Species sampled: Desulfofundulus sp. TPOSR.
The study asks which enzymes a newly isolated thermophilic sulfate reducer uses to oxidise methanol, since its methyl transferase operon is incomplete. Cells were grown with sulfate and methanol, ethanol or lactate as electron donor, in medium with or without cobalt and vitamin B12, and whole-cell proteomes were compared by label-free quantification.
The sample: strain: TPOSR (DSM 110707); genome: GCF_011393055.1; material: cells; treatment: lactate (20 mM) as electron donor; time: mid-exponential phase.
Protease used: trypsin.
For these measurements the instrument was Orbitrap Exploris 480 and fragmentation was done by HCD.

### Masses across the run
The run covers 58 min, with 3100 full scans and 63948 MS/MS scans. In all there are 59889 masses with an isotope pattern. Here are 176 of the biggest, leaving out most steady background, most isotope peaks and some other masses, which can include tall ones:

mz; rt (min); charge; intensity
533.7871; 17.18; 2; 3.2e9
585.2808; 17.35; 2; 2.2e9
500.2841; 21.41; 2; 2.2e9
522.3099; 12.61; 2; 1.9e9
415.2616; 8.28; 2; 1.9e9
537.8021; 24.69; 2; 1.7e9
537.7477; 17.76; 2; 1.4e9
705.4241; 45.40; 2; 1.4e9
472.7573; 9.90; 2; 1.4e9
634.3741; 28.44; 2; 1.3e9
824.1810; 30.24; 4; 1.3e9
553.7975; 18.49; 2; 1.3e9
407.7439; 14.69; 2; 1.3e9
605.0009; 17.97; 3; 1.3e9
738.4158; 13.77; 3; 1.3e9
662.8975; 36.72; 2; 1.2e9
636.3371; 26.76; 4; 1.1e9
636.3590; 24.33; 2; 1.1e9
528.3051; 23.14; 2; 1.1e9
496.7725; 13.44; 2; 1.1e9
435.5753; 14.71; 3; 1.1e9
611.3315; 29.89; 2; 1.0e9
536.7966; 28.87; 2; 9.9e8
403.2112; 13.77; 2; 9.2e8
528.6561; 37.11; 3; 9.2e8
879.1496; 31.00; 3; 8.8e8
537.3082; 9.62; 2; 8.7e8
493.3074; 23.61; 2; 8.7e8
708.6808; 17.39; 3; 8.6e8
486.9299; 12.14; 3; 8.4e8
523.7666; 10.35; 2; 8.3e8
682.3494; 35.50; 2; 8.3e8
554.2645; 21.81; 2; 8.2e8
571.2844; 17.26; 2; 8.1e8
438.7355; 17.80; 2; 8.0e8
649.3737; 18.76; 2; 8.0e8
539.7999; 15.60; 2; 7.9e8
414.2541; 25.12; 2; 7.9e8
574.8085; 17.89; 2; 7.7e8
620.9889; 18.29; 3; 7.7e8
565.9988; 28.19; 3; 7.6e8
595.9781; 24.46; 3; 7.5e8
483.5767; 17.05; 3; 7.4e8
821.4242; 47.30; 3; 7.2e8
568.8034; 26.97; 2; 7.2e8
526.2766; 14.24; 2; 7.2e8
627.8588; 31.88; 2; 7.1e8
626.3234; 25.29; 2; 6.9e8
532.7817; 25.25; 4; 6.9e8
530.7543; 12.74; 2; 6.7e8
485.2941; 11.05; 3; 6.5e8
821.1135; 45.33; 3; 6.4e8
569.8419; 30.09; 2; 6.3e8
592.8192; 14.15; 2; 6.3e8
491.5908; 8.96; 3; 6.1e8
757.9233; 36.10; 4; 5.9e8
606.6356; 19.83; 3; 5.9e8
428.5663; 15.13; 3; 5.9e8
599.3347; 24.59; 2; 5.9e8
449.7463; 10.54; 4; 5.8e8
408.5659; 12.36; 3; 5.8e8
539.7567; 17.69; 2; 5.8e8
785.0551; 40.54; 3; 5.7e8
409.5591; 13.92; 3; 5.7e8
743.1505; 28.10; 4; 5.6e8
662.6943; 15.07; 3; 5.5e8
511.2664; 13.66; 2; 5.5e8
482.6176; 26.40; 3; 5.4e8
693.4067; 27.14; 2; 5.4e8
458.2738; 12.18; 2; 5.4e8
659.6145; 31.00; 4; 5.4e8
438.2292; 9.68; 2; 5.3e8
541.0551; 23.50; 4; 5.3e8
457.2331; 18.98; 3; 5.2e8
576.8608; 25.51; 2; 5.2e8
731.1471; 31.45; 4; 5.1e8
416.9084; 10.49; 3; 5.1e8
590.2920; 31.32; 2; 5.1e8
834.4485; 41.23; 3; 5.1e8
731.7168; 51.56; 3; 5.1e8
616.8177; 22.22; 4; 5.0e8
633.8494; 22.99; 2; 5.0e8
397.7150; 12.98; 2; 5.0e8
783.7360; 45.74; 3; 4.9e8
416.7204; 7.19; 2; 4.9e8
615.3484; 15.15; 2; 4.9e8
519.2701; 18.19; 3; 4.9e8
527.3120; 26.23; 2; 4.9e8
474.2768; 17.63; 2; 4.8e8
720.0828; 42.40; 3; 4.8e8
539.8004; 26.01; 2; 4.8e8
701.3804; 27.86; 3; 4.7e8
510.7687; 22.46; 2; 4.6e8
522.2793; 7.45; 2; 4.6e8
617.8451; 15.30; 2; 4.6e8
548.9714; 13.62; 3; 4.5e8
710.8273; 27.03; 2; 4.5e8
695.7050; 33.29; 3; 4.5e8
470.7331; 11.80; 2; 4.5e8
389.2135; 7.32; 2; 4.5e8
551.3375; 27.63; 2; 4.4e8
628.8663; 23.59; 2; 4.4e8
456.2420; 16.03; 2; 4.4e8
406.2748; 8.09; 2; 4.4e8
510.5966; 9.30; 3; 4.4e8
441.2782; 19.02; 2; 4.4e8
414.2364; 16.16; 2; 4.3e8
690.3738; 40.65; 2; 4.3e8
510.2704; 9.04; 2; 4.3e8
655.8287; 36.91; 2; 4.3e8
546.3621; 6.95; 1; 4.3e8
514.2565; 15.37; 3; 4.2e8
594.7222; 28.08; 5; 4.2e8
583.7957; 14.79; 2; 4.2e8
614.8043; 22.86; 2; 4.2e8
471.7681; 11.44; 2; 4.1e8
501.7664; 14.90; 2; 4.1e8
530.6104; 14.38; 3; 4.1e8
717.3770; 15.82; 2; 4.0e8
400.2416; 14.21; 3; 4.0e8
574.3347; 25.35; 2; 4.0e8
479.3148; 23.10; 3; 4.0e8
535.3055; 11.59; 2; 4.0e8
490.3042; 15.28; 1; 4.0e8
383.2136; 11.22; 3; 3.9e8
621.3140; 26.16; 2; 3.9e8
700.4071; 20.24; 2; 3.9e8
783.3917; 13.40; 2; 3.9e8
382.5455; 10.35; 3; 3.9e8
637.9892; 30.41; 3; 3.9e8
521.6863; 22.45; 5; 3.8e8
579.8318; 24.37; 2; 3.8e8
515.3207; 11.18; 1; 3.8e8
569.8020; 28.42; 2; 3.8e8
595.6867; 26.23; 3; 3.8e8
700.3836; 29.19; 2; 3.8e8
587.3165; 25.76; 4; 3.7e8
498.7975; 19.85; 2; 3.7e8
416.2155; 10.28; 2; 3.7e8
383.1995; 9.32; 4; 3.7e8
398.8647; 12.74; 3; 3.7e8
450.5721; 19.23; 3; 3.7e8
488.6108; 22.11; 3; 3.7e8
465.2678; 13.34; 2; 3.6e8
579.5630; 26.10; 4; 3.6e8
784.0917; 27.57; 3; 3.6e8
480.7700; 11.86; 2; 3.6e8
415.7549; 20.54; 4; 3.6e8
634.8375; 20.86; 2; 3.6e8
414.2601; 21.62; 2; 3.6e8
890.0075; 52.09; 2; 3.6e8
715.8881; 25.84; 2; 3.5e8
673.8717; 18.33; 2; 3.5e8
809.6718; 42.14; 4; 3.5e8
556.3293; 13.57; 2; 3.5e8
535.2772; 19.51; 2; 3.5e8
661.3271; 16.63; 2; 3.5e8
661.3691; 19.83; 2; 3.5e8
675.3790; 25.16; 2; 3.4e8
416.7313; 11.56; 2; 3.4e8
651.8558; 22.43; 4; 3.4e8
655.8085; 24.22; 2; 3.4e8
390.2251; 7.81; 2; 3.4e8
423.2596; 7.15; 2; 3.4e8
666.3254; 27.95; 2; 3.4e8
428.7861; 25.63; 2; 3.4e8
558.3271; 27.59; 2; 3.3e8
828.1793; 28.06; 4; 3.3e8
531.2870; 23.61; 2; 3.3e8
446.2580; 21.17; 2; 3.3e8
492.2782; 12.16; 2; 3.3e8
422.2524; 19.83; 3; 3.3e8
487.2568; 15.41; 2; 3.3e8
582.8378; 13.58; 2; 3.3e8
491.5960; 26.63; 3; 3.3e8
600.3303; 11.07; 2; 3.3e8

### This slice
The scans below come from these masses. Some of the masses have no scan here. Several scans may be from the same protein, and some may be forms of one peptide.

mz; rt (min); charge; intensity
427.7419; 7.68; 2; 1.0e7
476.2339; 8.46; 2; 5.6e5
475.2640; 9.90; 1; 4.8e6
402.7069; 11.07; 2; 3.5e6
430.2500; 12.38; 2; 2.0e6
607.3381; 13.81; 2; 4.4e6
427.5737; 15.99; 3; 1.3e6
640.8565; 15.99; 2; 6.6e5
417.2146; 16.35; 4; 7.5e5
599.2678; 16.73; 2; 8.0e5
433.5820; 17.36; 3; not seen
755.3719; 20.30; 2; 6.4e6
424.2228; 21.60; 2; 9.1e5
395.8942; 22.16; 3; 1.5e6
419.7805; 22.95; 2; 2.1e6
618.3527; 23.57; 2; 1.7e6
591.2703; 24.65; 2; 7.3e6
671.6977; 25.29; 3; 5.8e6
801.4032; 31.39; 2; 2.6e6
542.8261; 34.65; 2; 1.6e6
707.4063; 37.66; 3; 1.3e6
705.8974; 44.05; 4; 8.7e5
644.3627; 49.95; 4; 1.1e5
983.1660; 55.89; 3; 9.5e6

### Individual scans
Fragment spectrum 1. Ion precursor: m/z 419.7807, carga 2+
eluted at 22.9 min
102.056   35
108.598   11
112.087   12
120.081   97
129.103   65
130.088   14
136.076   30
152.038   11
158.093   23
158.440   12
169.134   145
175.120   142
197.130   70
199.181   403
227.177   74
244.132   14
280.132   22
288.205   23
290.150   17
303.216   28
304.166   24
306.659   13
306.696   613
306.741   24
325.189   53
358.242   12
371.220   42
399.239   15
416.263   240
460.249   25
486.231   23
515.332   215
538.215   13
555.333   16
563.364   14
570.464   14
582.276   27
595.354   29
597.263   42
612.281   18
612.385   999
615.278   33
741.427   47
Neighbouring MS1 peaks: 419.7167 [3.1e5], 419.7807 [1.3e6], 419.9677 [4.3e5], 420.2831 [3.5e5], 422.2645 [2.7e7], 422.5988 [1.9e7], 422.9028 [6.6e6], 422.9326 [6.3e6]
Annotation: 612.385 (y5), 306.696 (y5(2+)), 199.181 (a2), 416.263 (y3), 515.332 (y4), 169.134 (int(PV-28)), 175.120 (y1), 227.177 (b2), 197.130 (int(PV)), 325.189 (int(PVQ)), 595.354 (y5-17), 288.205 (y2), 158.093 (y1-17), 399.239 (y3-17), 112.087 (imm. R-17)
Proposed peptides:
#1 LIPVQIR, 0.99
From: Type II secretion system F family protein (GFC01_07590, A0A6N7IPZ6, Desulfofundulus thermobenzoicus)

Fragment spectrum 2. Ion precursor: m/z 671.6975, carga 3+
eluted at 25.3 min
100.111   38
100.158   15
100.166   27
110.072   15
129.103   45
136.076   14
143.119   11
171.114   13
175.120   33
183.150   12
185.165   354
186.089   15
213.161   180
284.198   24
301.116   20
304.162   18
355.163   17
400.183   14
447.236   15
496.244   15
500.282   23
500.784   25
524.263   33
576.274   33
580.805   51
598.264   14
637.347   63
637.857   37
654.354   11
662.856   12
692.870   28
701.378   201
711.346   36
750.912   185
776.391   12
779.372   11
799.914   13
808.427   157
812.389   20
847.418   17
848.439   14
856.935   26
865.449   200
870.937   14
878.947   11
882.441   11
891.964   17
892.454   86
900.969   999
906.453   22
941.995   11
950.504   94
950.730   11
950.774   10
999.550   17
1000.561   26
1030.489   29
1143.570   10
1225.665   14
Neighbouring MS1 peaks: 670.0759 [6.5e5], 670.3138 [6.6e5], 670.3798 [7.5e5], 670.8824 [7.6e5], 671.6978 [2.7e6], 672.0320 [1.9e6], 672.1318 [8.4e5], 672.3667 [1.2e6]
Annotation: 900.969 (y16(2+)), 185.165 (a2), 701.378 (y12(2+)), 865.449 (y15(2+)), 750.912 (y13(2+)), 213.161 (b2), 808.427 (y14(2+)), 950.504 (y17(2+)), 892.454 (y16-17(2+)), 637.347 (y11(2+)), 580.805 (y10(2+)), 175.120 (y1), 524.263 (y9(2+)), 576.274 (y5), 1030.489 (y9-17), 692.870 (y12-17(2+)), 856.935 (y15-17(2+)), 284.198 (b3), 301.116 (int(AND)), 891.964 (y16-18(2+)), 447.236 (y4), 186.089 (int(AN)), 496.244 (b5-17), 400.183 (int(VAND)), 799.914 (y14-17(2+)), 171.114 (int(VA)), 143.119 (int(VA-28)), 941.995 (y17-17(2+)), 1143.570 (y10-17)
Proposed peptides:
#1 LVANDVQLITVRDENSAR, 0.99
From: Polysaccharide pyruvyl transferase CsaB (SAMN02745219_02175, A0A1M6I1L0, Desulfofundulus thermosubterraneus)

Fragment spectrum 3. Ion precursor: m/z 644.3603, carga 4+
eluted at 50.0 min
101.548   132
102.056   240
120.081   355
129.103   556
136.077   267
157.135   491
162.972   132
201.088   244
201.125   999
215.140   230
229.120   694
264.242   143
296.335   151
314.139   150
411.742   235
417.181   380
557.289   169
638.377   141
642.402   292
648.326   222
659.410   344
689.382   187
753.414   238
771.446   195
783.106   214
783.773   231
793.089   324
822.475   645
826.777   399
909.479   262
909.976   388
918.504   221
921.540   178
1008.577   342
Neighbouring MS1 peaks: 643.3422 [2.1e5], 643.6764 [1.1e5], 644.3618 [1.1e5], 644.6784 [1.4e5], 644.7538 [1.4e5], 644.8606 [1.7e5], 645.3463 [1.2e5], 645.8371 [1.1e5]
Annotation: 201.125 (a2), 229.120 (b2), 822.475 (y7), 129.103 (y1-18), 659.410 (y6), 1008.577 (y9), 136.077 (imm. Y), 102.056 (imm. E), 411.742 (y7(2+)), 921.540 (y8)
Proposed peptides:
#1 VEAEEVNQAKEILLSVYAALKEK, 0.60
From: UPF0297 protein SAMN02745219_02281 (SAMN02745219_02281, A0A1M6ICZ7, Desulfofundulus thermosubterraneus), if the peptide is right

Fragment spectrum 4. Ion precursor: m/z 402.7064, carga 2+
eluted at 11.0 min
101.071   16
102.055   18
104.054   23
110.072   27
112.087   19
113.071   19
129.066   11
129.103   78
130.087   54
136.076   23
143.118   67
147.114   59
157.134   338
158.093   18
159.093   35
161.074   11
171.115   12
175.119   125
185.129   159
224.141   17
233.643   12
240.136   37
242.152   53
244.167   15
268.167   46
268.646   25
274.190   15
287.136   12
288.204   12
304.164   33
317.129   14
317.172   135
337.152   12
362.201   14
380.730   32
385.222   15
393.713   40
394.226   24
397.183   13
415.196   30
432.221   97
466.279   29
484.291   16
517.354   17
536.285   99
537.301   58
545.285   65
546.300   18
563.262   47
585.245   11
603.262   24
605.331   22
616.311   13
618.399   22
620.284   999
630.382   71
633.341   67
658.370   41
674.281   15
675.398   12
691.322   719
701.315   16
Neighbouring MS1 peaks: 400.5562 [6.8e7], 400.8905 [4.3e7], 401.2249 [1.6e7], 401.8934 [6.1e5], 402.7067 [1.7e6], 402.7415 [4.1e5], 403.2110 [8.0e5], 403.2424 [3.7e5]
Annotation: 620.284 (y5), 691.322 (y6), 157.134 (a2), 185.129 (b2), 175.119 (y1), 432.221 (y3), 242.152 (b3), 563.262 (y4), 304.164 (y2), 415.196 (y3-17), 603.262 (y5-17), 104.054 (imm. M), 112.087 (imm. R-17), 158.093 (y1-17), 102.055 (imm. E), 224.141 (b3-18), 101.071 (imm. Q), 317.129 (int(GMQ)), 287.136 (y2-17), 129.066 (int(AG))
Proposed peptides:
#1 LAGMQER, 0.99
From: Endonuclease MutS2 (mutS2, A0A1M6F579, Desulfofundulus thermosubterraneus)

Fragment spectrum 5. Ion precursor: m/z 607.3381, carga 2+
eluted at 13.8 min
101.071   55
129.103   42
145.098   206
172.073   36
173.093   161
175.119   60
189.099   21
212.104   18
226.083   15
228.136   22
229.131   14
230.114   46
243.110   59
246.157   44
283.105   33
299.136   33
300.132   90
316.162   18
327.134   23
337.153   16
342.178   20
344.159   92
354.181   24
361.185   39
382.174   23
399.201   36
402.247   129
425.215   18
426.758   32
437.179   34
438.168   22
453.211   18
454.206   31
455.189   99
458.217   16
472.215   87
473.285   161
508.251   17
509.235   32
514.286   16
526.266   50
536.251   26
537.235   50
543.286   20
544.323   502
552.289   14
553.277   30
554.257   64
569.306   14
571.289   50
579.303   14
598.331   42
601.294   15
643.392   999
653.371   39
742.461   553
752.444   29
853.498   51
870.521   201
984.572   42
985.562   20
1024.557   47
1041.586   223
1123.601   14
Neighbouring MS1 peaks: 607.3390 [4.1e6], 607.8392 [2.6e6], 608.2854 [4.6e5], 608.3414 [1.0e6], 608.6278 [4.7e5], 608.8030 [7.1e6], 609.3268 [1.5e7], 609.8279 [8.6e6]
Annotation: 643.392 (y7), 742.461 (y8), 544.323 (y6), 1041.586 (y11), 145.098 (a2), 870.521 (y9), 173.093 (b2), 473.285 (y5), 402.247 (y4), 455.189 (b5-17), 344.159 (b4), 300.132 (int(GNQ)), 472.215 (b5), 554.257 (b6-17), 175.119 (y1), 243.110 (int(NQ)), 101.071 (imm. Q), 853.498 (y9-17), 571.289 (b6), 1024.557 (y11-17), 230.114 (b3), 246.157 (y2), 984.572 (y10), 598.331 (p-18(2+)), 172.073 (int(GN)), 399.201 (int(GNQV)), 454.206 (b5-18), 553.277 (b6-18), 327.134 (b4-17), 228.136 (int(QV)), 342.178 (int(NQV)), 212.104 (b3-18), 316.162 (a4), 229.131 (y2-17)
Proposed peptides:
#1 TAGNQVVAAGVAR, 0.99
From: Type II secretion system F family protein (GFC01_07590, A0A6N7IPZ6, Desulfofundulus thermobenzoicus)

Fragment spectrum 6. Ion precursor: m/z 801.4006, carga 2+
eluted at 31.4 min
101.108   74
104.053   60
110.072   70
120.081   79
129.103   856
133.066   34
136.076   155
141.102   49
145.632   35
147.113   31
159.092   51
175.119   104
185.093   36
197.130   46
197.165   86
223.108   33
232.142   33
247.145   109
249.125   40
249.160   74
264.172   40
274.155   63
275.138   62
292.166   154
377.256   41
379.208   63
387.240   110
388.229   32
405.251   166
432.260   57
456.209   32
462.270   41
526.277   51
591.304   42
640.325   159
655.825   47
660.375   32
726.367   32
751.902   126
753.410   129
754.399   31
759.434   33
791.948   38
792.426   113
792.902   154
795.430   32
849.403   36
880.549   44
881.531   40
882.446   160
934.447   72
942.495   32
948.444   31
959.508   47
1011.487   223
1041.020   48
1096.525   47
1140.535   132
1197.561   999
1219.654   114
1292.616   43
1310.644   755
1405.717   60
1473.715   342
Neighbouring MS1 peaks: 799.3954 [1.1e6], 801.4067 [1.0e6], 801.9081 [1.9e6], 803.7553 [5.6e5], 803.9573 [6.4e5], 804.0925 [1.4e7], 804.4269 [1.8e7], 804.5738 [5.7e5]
Annotation: 1197.561 (y10), 1310.644 (y11), 1473.715 (y12), 1011.487 (y8), 405.251 (b3), 882.446 (y7), 640.325 (y5), 136.076 (imm. Y), 292.166 (b2), 792.902 (p-17(2+)), 1140.535 (y9), 753.410 (y6), 387.240 (b3-18), 175.119 (y1), 120.081 (imm. F), 101.108 (a1), 379.208 (y3), 274.155 (b2-18), 275.138 (b2-17), 526.277 (y4), 655.825 (y11(2+)), 1292.616 (y11-18), 591.304 (b5), 377.256 (a3), 462.270 (b4), 264.172 (a2), 849.403 (b7), 232.142 (y2), 388.229 (b3-17)
Proposed peptides:
#1 KYIGEEEINFFGR, 0.90
From: DUF8196 domain-containing protein (SAMN02745219_01599, A0A1M6FYQ0, Desulfofundulus thermosubterraneus)

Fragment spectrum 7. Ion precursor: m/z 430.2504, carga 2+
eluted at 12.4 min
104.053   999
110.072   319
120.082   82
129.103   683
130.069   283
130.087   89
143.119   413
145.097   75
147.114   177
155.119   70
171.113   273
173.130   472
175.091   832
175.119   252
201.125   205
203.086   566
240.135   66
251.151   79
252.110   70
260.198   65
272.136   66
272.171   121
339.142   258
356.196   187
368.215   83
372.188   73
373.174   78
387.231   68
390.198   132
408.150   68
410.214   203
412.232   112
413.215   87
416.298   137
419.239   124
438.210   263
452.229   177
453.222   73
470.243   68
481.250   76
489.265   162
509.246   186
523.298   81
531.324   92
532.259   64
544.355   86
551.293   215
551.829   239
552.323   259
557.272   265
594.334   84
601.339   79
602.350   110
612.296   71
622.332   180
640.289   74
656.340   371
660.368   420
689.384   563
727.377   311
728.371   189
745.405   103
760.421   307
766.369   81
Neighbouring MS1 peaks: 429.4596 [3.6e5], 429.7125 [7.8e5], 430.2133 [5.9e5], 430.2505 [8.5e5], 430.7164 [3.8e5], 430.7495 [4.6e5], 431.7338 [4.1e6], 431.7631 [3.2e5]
Annotation: 129.103 (y1-18), 689.384 (y6), 143.119 (a2), 760.421 (y7), 171.113 (b2), 147.114 (y1), 489.265 (y4), 390.198 (y3), 602.350 (y5), 130.087 (y1-17), 373.174 (y3-17), 372.188 (y3-18), 240.135 (b3-18)
Proposed peptides:
#1 VASLVQDK, 0.99
From: Endonuclease MutS2 (mutS2, A0A1M6F579, Desulfofundulus thermosubterraneus)

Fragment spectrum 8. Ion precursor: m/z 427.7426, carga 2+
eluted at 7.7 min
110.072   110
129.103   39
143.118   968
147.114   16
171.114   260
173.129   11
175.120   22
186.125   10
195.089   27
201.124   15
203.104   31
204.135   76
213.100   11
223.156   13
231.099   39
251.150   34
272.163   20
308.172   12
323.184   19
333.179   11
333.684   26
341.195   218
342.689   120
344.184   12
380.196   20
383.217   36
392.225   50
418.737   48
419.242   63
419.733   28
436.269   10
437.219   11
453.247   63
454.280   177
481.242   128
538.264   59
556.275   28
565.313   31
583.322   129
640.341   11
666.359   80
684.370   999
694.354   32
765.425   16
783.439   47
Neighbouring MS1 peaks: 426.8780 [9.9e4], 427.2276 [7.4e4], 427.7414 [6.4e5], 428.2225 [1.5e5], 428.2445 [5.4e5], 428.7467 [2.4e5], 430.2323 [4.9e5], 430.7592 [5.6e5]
Annotation: 684.370 (y6), 143.118 (a2), 171.114 (b2), 341.195 (y3), 454.280 (y4), 583.322 (y5), 481.242 (int(TELH)), 342.689 (y6(2+)), 110.072 (imm. H), 666.359 (y6-18), 204.135 (y2), 392.225 (y7(2+)), 418.737 (p-18(2+)), 783.439 (y7), 129.103 (y1-18), 231.099 (int(TE)), 383.217 (y7-18(2+)), 251.150 (int(LH)), 203.104 (int(TE-28)), 565.313 (y5-18), 195.089 (int(HG)), 333.684 (y6-18(2+)), 272.163 (b3), 380.196 (int(ELH)), 323.184 (y3-18), 765.425 (y7-18), 147.114 (y1), 201.124 (int(VT)), 223.156 (int(LH-28)), 344.184 (int(TEL)), 308.172 (int(LHG)), 437.219 (int(ELHG)), 173.129 (int(VT-28)), 436.269 (y4-18), 186.125 (y2-18)
Proposed peptides:
#1 AVTELHGK, 0.99
From: Trk system potassium uptake protein TrkA (SAMN02745219_01385, A0A1M6F708, Desulfofundulus thermosubterraneus)

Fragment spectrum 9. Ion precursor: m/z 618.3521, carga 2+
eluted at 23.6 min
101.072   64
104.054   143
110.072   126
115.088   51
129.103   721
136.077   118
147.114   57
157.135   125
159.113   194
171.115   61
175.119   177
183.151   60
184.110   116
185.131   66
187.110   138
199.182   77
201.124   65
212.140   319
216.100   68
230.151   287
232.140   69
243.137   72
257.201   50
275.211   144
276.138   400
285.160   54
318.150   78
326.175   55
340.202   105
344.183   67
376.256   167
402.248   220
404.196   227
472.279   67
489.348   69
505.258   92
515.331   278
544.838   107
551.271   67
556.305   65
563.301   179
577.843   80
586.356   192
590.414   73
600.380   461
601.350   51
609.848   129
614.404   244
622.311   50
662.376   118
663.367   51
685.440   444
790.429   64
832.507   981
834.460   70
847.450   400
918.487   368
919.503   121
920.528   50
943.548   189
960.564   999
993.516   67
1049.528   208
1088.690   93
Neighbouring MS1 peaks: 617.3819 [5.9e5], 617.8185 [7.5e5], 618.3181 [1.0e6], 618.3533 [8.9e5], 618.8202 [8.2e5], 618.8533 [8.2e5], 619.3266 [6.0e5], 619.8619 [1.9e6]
Annotation: 960.564 (y9), 832.507 (y8), 685.440 (y7), 276.138 (b2), 212.140 (b2-64), 515.331 (y5), 614.404 (y6), 404.196 (b3), 402.248 (y4), 586.356 (p-64(2+)), 943.548 (y9-17), 175.119 (y1), 104.054 (imm. M), 609.848 (p-17(2+)), 544.838 (y10(2+)), 340.202 (b3-64), 834.460 (b7), 232.140 (y2), 551.271 (b4), 472.279 (y9-17(2+)), 101.072 (imm. Q), 171.115 (int(AV)), 622.311 (b5)
Proposed peptides:
#1 M(ox)KQFAVIGLGR, 0.99
From: Trk system potassium uptake protein TrkA (SAMN02745219_01385, A0A1M6F708, Desulfofundulus thermosubterraneus)

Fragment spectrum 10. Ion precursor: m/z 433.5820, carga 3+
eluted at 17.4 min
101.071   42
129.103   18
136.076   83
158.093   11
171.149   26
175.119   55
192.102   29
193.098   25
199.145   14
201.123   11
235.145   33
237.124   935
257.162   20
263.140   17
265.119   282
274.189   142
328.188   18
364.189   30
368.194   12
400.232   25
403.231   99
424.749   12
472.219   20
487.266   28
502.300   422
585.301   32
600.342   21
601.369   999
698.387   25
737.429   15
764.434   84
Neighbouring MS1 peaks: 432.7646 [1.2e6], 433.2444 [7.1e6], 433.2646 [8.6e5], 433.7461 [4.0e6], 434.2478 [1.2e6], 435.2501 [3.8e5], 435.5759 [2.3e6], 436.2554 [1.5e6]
Annotation: 175.119 (y1), 585.301 (b5), 487.266 (y5), 400.232 (y4), 698.387 (b6), 600.342 (y6), 472.219 (b4), 158.093 (y1-17)
Proposed peptides:
#1 RGEEIIISPGAR at M+1, 0.90
From: Trk system potassium uptake protein TrkA (SAMN02745219_01385, A0A1M6F708, Desulfofundulus thermosubterraneus)

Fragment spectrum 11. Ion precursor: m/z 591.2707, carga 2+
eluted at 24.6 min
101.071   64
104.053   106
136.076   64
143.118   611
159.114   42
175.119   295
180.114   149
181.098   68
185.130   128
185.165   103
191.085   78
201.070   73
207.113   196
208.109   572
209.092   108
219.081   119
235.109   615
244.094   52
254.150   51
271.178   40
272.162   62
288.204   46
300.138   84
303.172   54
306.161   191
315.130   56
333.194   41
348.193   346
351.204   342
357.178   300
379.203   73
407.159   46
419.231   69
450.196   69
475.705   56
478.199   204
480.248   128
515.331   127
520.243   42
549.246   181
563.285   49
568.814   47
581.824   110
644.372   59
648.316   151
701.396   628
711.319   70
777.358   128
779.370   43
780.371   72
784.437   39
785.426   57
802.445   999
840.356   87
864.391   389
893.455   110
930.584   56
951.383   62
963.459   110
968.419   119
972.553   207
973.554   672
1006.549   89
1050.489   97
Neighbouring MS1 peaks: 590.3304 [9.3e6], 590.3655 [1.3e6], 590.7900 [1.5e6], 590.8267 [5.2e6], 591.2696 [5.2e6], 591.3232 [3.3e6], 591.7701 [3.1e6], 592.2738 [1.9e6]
Annotation: 864.391 (y8), 357.178 (int(EVAG)), 175.119 (y1), 306.161 (y2), 549.246 (y5), 648.316 (y6), 777.358 (y7), 219.081 (b2), 963.459 (y9), 104.053 (imm. M), 1050.489 (y10), 300.138 (b3-18), 191.085 (a2), 201.070 (b2-18), 244.094 (int(AGD))
Proposed peptides:
#1 MSVSEVAGDMR, 0.99
From: DNA-binding transcriptional regulator, MarR family (SAMN02745219_02163, A0A1M6I0H4, Desulfofundulus thermosubterraneus)

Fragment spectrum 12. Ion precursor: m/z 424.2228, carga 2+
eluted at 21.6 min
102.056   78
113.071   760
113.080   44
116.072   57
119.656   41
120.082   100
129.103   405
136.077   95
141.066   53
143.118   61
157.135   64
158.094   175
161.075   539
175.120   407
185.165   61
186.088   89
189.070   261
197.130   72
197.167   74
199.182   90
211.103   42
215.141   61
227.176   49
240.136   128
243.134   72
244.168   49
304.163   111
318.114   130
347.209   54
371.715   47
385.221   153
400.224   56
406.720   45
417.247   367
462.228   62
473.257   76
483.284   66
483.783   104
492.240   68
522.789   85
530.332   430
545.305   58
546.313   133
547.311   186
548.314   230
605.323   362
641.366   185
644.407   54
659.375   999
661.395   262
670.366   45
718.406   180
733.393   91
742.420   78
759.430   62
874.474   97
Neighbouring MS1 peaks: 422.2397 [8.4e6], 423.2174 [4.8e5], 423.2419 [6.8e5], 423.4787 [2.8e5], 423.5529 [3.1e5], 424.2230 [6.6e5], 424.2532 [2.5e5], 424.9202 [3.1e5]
Annotation: 659.375 (y5), 161.075 (a2), 530.332 (y4), 175.120 (y1), 417.247 (y3), 189.070 (b2), 641.366 (y5-18), 158.094 (y1-17), 318.114 (b3), 304.163 (y2), 199.182 (int(IL-28)), 102.056 (imm. E), 243.134 (int(EI)), 215.141 (int(EI-28)), 400.224 (y3-17), 227.176 (int(IL))
Proposed peptides:
#1 GMEILER, 0.99
From: Polysaccharide pyruvyl transferase CsaB (SAMN02745219_02175, A0A1M6I1L0, Desulfofundulus thermosubterraneus)

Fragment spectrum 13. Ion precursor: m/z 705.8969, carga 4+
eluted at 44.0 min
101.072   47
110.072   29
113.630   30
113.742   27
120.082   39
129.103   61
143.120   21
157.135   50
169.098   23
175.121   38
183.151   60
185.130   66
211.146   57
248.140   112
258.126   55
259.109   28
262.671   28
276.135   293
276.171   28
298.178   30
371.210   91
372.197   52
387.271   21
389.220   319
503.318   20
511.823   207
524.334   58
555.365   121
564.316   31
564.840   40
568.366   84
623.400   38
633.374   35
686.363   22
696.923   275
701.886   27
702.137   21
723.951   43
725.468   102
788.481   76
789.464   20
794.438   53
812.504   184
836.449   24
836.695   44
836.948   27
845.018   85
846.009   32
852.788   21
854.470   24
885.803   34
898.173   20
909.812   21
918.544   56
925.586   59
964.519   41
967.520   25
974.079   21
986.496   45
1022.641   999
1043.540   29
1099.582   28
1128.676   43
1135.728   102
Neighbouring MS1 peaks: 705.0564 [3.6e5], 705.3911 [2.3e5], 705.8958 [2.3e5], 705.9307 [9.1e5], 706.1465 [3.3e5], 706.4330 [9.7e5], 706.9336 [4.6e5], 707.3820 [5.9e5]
Annotation: 845.018 (y15(2+)), 788.481 (y14(2+)), 524.334 (y4), 918.544 (y16(2+)), 101.072 (a2), 986.496 (b20(2+)), 723.951 (y13(2+)), 120.082 (imm. F), 623.400 (y5), 175.121 (y1), 110.072 (imm. H), 262.671 (y4(2+)), 1099.582 (b22(2+)), 387.271 (y3), 974.079 (y17-17(2+)), 898.173 (y25(3+))
Proposed peptides:
#1 GASEGKGVGNQFLEGIRGVDLLVHVLR, 0.90
From: Ribosome-binding ATPase YchF (ychF, A0A1M6IJ80, Desulfofundulus thermosubterraneus)
Likely co-fragmented peptide: QFLPLSGLPVLAR, charge 2, m/z 705.93; its peaks: 276.135 (b2), 389.220 (b3), 555.365 (y5), 725.468 (y7), 812.504 (y8), 925.586 (y9), 1022.641 (y10), 1135.728 (y11)

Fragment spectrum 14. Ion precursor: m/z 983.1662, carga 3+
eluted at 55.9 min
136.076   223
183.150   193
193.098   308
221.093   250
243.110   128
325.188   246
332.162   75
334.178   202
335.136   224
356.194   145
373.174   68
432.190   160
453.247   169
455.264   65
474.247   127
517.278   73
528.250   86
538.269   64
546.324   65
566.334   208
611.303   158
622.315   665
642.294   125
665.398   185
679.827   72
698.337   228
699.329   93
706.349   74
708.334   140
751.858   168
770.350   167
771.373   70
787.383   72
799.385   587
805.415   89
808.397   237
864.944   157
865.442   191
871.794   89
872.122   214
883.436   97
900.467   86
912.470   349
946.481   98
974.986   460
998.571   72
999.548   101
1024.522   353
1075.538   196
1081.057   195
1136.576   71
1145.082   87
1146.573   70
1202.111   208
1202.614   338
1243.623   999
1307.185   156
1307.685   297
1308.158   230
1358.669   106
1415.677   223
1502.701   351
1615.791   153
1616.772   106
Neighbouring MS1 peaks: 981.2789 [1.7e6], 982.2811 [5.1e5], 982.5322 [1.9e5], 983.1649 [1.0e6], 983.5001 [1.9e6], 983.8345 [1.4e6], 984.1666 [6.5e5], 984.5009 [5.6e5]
Annotation: 1243.623 (y11), 622.315 (y11(2+)), 799.385 (y7), 974.986 (y18(2+)), 1024.522 (y19(2+)), 1502.701 (y14), 912.470 (y8), 1202.614 (y22(2+) 13C), 193.098 (a2), 1307.685 (y24(2+) 13C), 221.093 (b2), 325.188 (int(NPI)), 808.397 (y15(2+)), 698.337 (y6), 335.136 (b3), 1415.677 (y13), 136.076 (imm. Y), 872.122 (y24(3+) 13C), 566.334 (int(PINQL)), 1202.111 (y22(2+)), 334.178 (int(GYL)), 1075.538 (y9), 1081.057 (y20(2+)), 865.442 (y16(2+) 13C), 665.398 (int(PINQLV)), 453.247 (int(PINQ)), 751.858 (y14(2+)), 770.350 (b7-17), 432.190 (b4), 611.303 (y5), 864.944 (y16(2+)), 1307.185 (y24(2+)), 1615.791 (y15), 356.194 (int(INQ)), 708.334 (y13(2+)), 243.110 (int(NQ)), 474.247 (y4), 642.294 (b6-17), 1358.669 (y12), 946.481 (y17(2+)), 883.436 (b8-17), 699.329 (y13-18(2+)), 871.794 (y24(3+)), 1145.082 (y21(2+)), 900.467 (b8), 528.250 (b5-17), 332.162 (int(PAY)), 787.383 (b7), 679.827 (y12(2+)), 1136.576 (y21-17(2+)), 1146.573 (y10), 373.174 (int(LSGD)), 455.264 (int(NQLV)), 538.269 (y9(2+))
Proposed peptides:
#1 GYNPINQLVGYLLSGDPAYITSHNNAR, 0.99
From: UPF0297 protein SAMN02745219_02281 (SAMN02745219_02281, A0A1M6ICZ7, Desulfofundulus thermosubterraneus)

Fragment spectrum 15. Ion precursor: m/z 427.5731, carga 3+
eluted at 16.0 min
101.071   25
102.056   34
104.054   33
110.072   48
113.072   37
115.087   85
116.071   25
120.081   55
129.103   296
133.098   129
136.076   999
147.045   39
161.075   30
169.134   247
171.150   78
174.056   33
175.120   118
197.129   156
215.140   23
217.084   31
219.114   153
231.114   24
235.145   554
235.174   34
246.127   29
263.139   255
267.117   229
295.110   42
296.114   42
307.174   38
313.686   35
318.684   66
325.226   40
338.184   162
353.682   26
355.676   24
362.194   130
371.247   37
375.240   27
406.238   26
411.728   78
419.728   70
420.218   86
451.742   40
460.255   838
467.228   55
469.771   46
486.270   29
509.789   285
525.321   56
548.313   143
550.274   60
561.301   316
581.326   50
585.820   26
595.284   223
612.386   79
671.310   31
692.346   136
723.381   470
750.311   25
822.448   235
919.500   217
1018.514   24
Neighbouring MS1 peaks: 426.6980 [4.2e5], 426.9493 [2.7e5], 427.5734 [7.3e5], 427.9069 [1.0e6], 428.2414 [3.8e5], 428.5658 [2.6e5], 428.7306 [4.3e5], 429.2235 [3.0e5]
Annotation: 136.076 (imm. Y), 460.255 (y7(2+)), 235.145 (a2), 723.381 (y5), 509.789 (y8(2+)), 263.139 (b2), 169.134 (int(VP-28)), 822.448 (y6), 595.284 (y4), 919.500 (y7), 338.184 (y2), 197.129 (int(VP)), 362.194 (y5(2+)), 175.120 (y1), 411.728 (y6(2+)), 467.228 (y3), 325.226 (int(PVK)), 451.742 (y7-17(2+)), 307.174 (y7(3+)), 102.056 (imm. E), 353.682 (y5-17(2+)), 101.071 (imm. Q)
Proposed peptides:
#1 YVVPVKQEYR, 0.99
From: Endonuclease MutS2 (mutS2, A0A1M6F579, Desulfofundulus thermosubterraneus)

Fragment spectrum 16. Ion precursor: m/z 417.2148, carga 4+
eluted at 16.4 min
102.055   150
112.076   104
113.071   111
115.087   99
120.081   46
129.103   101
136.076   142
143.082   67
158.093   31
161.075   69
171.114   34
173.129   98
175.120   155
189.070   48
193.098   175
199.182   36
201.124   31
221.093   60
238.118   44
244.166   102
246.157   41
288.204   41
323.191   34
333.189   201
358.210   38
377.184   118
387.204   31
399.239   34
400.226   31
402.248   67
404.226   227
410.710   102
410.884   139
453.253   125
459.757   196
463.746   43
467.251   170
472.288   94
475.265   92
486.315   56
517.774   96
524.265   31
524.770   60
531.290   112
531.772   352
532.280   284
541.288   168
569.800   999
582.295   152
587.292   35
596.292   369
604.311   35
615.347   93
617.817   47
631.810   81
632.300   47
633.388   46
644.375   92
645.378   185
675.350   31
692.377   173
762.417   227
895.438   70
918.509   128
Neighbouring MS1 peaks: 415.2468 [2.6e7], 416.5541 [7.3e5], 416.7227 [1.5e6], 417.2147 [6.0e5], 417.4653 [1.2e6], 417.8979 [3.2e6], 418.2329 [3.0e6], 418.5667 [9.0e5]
Annotation: 596.292 (b10(2+)), 531.772 (b9(2+)), 404.226 (y4), 333.189 (y3), 467.251 (b8(2+)), 175.120 (y1), 102.055 (imm. E), 136.076 (imm. Y), 410.710 (b7(2+)), 475.265 (y5), 631.810 (b11(2+)), 246.157 (y2), 587.292 (b10-18(2+)), 604.311 (y6), 158.093 (y1-17), 387.204 (y4-17)
Proposed peptides:
#1 RYSGREALEEAASAR, 0.99
From: Ribosome-binding ATPase YchF (ychF, A0A1M6IJ80, Desulfofundulus thermosubterraneus)

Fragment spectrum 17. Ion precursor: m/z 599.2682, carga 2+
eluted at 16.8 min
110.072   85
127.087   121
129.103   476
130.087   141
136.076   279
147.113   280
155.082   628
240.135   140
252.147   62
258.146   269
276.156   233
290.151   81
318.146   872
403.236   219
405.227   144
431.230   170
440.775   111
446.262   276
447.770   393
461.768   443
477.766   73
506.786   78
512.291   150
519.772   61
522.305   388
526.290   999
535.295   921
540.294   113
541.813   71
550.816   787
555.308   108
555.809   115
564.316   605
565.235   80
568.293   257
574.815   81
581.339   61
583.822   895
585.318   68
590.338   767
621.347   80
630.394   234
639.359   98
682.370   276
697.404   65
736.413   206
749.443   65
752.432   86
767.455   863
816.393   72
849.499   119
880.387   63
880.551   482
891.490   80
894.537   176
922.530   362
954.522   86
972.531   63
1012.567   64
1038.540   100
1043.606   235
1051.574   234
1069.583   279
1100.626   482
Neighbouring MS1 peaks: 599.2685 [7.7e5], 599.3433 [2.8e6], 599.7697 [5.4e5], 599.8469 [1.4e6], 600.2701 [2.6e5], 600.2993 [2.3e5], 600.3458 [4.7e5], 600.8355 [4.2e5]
Annotation: 318.146 (b3), 290.151 (a3), 565.235 (y5), 880.387 (y8)
Proposed peptides:
#1 MSVSEVAGDM(ox)R, 0.60
From: DNA-binding transcriptional regulator, MarR family (SAMN02745219_02163, A0A1M6I0H4, Desulfofundulus thermosubterraneus), if the peptide is right

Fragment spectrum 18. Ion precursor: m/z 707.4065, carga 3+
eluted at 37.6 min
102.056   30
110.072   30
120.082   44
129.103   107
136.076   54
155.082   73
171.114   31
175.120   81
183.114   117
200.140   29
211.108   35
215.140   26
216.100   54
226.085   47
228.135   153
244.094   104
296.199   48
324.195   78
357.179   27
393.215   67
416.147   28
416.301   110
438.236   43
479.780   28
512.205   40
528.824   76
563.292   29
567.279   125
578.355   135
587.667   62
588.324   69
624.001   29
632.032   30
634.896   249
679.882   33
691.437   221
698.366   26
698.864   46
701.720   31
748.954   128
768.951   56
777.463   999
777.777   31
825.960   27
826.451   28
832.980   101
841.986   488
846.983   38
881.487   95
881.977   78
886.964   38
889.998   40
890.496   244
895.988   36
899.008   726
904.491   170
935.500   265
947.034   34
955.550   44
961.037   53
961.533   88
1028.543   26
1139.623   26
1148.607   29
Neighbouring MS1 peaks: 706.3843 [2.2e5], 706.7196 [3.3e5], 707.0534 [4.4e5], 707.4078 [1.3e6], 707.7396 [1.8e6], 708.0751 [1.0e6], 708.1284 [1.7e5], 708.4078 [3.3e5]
Annotation: 777.463 (y14(2+)), 899.008 (y16(2+)), 841.986 (y15(2+)), 634.896 (y11(2+)), 890.496 (y16-17(2+)), 691.437 (y12(2+)), 228.135 (int(IN)), 578.355 (y10(2+)), 748.954 (y13(2+)), 567.279 (b5), 183.114 (a2), 416.301 (y3), 244.094 (int(NE)), 832.980 (y15-18(2+)), 175.120 (y1), 324.195 (b3), 528.824 (y9(2+)), 768.951 (y14-17(2+)), 216.100 (int(NE-28)), 296.199 (a3), 226.085 (int(NE-18)), 955.550 (y17(2+)), 438.236 (b4), 889.998 (y16-18(2+)), 211.108 (b2), 947.034 (y17-17(2+)), 171.114 (int(VA)), 701.720 (p-17(3+)), 102.056 (imm. E), 200.140 (y3-17(2+)), 357.179 (int(INE))
Proposed peptides:
#1 (pyro)-QVINEGDILVALGRNEKLR, 0.90
From: Trk system potassium uptake protein TrkA (SAMN02745219_01385, A0A1M6F708, Desulfofundulus thermosubterraneus)

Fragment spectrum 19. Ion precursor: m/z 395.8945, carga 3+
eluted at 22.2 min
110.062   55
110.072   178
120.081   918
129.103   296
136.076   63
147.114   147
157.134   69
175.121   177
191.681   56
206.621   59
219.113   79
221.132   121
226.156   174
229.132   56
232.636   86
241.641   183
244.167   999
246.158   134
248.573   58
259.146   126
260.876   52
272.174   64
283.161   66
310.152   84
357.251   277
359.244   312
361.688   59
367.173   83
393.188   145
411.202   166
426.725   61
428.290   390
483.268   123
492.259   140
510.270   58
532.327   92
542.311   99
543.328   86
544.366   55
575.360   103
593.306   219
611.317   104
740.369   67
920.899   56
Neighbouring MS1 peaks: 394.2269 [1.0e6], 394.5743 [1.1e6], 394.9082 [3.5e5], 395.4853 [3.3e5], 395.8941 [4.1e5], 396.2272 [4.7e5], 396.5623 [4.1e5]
Annotation: 244.167 (y2), 120.081 (imm. F), 428.290 (y4), 129.103 (y1-18), 357.251 (y3), 593.306 (b6-18), 110.072 (imm. H), 226.156 (y2-18), 411.202 (b4), 147.114 (y1), 393.188 (b4-18), 492.259 (b5-18), 611.317 (b6), 575.360 (y5), 310.152 (b3), 219.113 (int(FA)), 740.369 (b7-18), 510.270 (b5)
Proposed peptides:
#1 ATHTVTFALPK, 0.99
From: Bifunctional NAD(P)H-hydrate repair enzyme (nnrD, A0A1M6AN88, Desulfofundulus thermosubterraneus)

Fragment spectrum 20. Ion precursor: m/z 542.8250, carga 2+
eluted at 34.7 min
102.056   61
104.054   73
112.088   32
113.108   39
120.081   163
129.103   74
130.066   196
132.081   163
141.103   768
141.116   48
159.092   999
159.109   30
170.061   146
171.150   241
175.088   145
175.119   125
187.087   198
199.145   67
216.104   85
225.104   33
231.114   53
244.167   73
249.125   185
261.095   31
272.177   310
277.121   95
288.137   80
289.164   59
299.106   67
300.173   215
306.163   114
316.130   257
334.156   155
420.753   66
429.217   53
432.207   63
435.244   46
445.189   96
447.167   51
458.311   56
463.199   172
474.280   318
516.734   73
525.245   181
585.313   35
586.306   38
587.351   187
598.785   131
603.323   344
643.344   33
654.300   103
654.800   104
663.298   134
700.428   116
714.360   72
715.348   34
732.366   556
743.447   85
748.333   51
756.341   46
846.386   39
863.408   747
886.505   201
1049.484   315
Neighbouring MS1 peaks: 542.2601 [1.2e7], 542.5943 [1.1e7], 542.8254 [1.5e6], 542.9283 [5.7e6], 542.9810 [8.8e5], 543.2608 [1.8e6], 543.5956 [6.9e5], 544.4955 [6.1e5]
Annotation: 159.092 (imm. W), 171.150 (a2), 886.505 (y7), 700.428 (y6), 129.103 (y1-18), 244.167 (y2), 199.145 (b2), 102.056 (imm. E), 435.244 (y7-17(2+))
Proposed peptides:
#1 VVWLELTPK, 0.95
From: DNA-binding transcriptional regulator, MarR family (SAMN02745219_02163, A0A1M6I0H4, Desulfofundulus thermosubterraneus)
Likely co-fragmented peptide: IWEFWMEEGKNR, charge 3, m/z 542.26; its peaks: 175.119 (y1), 289.164 (y2), 300.173 (b2), 429.217 (b3), 474.280 (y4), 603.323 (y5), 732.366 (y6), 863.408 (y7), 1049.484 (y8)

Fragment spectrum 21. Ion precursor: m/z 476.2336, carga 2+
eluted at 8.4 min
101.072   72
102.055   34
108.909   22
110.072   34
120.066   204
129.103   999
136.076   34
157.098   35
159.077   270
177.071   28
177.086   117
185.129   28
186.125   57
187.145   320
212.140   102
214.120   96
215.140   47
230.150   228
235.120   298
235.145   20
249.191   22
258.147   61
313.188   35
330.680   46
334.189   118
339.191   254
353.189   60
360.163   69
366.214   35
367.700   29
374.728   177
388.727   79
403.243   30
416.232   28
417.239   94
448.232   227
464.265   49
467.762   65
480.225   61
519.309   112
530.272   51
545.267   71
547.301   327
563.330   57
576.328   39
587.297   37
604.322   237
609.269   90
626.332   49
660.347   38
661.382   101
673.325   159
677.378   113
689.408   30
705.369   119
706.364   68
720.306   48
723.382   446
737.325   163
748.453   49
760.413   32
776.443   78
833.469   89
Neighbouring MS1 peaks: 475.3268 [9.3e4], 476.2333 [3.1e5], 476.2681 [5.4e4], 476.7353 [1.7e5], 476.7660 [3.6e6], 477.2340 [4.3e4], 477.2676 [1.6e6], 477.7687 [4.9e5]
Annotation: 187.145 (a2), 737.325 (y6), 673.325 (y6-64), 609.269 (y5), 101.072 (imm. Q), 545.267 (y5-64), 360.163 (y6-18(2+)), 480.225 (y4), 720.306 (y6-17), 215.140 (b2), 102.055 (imm. E)
Proposed peptides:
#1 TLQESAM(ox)R, 0.90
From: Trk system potassium uptake protein TrkA (SAMN02745219_01385, A0A1M6F708, Desulfofundulus thermosubterraneus)

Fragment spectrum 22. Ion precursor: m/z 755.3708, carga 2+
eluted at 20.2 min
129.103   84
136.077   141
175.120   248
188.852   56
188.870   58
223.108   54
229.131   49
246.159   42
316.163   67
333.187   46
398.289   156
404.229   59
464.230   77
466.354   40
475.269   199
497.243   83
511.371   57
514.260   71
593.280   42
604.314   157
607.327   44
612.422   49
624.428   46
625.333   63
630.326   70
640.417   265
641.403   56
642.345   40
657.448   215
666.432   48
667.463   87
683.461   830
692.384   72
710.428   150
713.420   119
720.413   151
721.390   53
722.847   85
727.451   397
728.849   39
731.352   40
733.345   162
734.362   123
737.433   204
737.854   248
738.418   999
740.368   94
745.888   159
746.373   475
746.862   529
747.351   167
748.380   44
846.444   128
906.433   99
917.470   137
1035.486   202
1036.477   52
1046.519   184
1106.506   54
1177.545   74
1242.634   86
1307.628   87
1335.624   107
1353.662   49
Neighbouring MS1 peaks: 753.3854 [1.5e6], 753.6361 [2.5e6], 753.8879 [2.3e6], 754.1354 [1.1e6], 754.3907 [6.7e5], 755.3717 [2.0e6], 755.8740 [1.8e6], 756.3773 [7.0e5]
Relative to scan 16, this peptide measures about 156.10 Da lighter. Recurring here: scan 16's y1, y2, y3, y4, y5 and y6.
Annotation: 746.862 (p-17(2+)), 746.373 (p-18(2+)), 175.120 (y1), 1035.486 (b9), 475.269 (y5), 1046.519 (y10), 733.345 (y7), 604.314 (y6), 136.077 (imm. Y), 917.470 (y9), 846.444 (y8), 1335.624 (b13), 906.433 (b8), 1307.628 (a13), 1242.634 (y12-17), 464.230 (b4), 1177.545 (b11), 630.326 (y12(2+)), 316.163 (y3-17), 404.229 (y4), 223.108 (a2), 1106.506 (b10), 229.131 (y2-17), 333.187 (y3), 246.159 (y2), 593.280 (b5)
Proposed peptides:
#1 YSGREALEEAASAR, 0.99
From: Ribosome-binding ATPase YchF (ychF, A0A1M6IJ80, Desulfofundulus thermosubterraneus)

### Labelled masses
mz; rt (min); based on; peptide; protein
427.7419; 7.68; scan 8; AVTELHGK; Trk system potassium uptake protein TrkA (A0A1M6F708)
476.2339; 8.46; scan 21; TLQESAM(ox)R; Trk system potassium uptake protein TrkA (A0A1M6F708)
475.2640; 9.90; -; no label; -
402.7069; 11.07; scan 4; LAGMQER; mutS2
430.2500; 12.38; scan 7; VASLVQDK; mutS2
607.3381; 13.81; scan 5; TAGNQVVAAGVAR; Type II secretion system F family protein (A0A6N7IPZ6)
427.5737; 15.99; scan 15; YVVPVKQEYR; mutS2
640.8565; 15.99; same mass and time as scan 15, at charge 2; YVVPVKQEYR; mutS2
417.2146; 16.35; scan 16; RYSGREALEEAASAR; ychF
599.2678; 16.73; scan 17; MSVSEVAGDM(ox)R (uncertain); DNA-binding transcriptional regulator, MarR family (A0A1M6I0H4), if the peptide is right
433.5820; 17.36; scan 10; RGEEIIISPGAR at M+1; Trk system potassium uptake protein TrkA (A0A1M6F708)
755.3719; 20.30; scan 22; YSGREALEEAASAR; ychF
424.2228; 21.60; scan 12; GMEILER; Polysaccharide pyruvyl transferase CsaB (A0A1M6I1L0)
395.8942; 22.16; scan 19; ATHTVTFALPK; nnrD
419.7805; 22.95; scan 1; LIPVQIR; Type II secretion system F family protein (A0A6N7IPZ6)
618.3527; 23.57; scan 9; M(ox)KQFAVIGLGR; Trk system potassium uptake protein TrkA (A0A1M6F708)
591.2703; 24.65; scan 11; MSVSEVAGDMR; DNA-binding transcriptional regulator, MarR family (A0A1M6I0H4)
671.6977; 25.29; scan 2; LVANDVQLITVRDENSAR; Polysaccharide pyruvyl transferase CsaB (A0A1M6I1L0)
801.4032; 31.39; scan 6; KYIGEEEINFFGR; DUF8196 domain-containing protein (A0A1M6FYQ0)
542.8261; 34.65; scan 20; VVWLELTPK; DNA-binding transcriptional regulator, MarR family (A0A1M6I0H4)
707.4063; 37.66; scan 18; (pyro)-QVINEGDILVALGRNEKLR; Trk system potassium uptake protein TrkA (A0A1M6F708)
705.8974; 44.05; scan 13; GASEGKGVGNQFLEGIRGVDLLVHVLR; ychF
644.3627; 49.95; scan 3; VEAEEVNQAKEILLSVYAALKEK (uncertain); UPF0297 protein SAMN02745219_02281 (A0A1M6ICZ7), if the peptide is right
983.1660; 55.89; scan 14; GYNPINQLVGYLLSGDPAYITSHNNAR; UPF0297 protein SAMN02745219_02281 (A0A1M6ICZ7)

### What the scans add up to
- Scans 1 and 5: 2 peptides of Type II secretion system F family protein (GFC01_07590, A0A6N7IPZ6, Desulfofundulus thermobenzoicus). These scans cover residues 37-43 and 297-309 of its 406 residues.
- Scans 2 and 12: 2 peptides of Polysaccharide pyruvyl transferase CsaB (SAMN02745219_02175, A0A1M6I1L0, Desulfofundulus thermosubterraneus). These scans cover residues 134-151 and 183-189 of its 418 residues.
- Scans 4, 7 and 15: 3 peptides of Endonuclease MutS2 (mutS2, A0A1M6F579, Desulfofundulus thermosubterraneus). These scans cover residues 252-261, 671-677 and 753-760 of its 843 residues.
- Scans 8, 9, 10, 18 and 21: 5 peptides of Trk system potassium uptake protein TrkA (SAMN02745219_01385, A0A1M6F708, Desulfofundulus thermosubterraneus). These scans cover residues 1-11, 99-106, 161-168 and 180-210 of its 214 residues.
- Scans 11 and 20: 2 peptides of DNA-binding transcriptional regulator, MarR family (SAMN02745219_02163, A0A1M6I0H4, Desulfofundulus thermosubterraneus). These scans cover residues 48-58 and 88-96 of its 171 residues. Scan 17 may belong here too.
- Scans 13, 16 and 22: 3 peptides of Ribosome-binding ATPase YchF (ychF, A0A1M6IJ80, Desulfofundulus thermosubterraneus). These scans cover residues 78-104 and 215-229 of its 363 residues.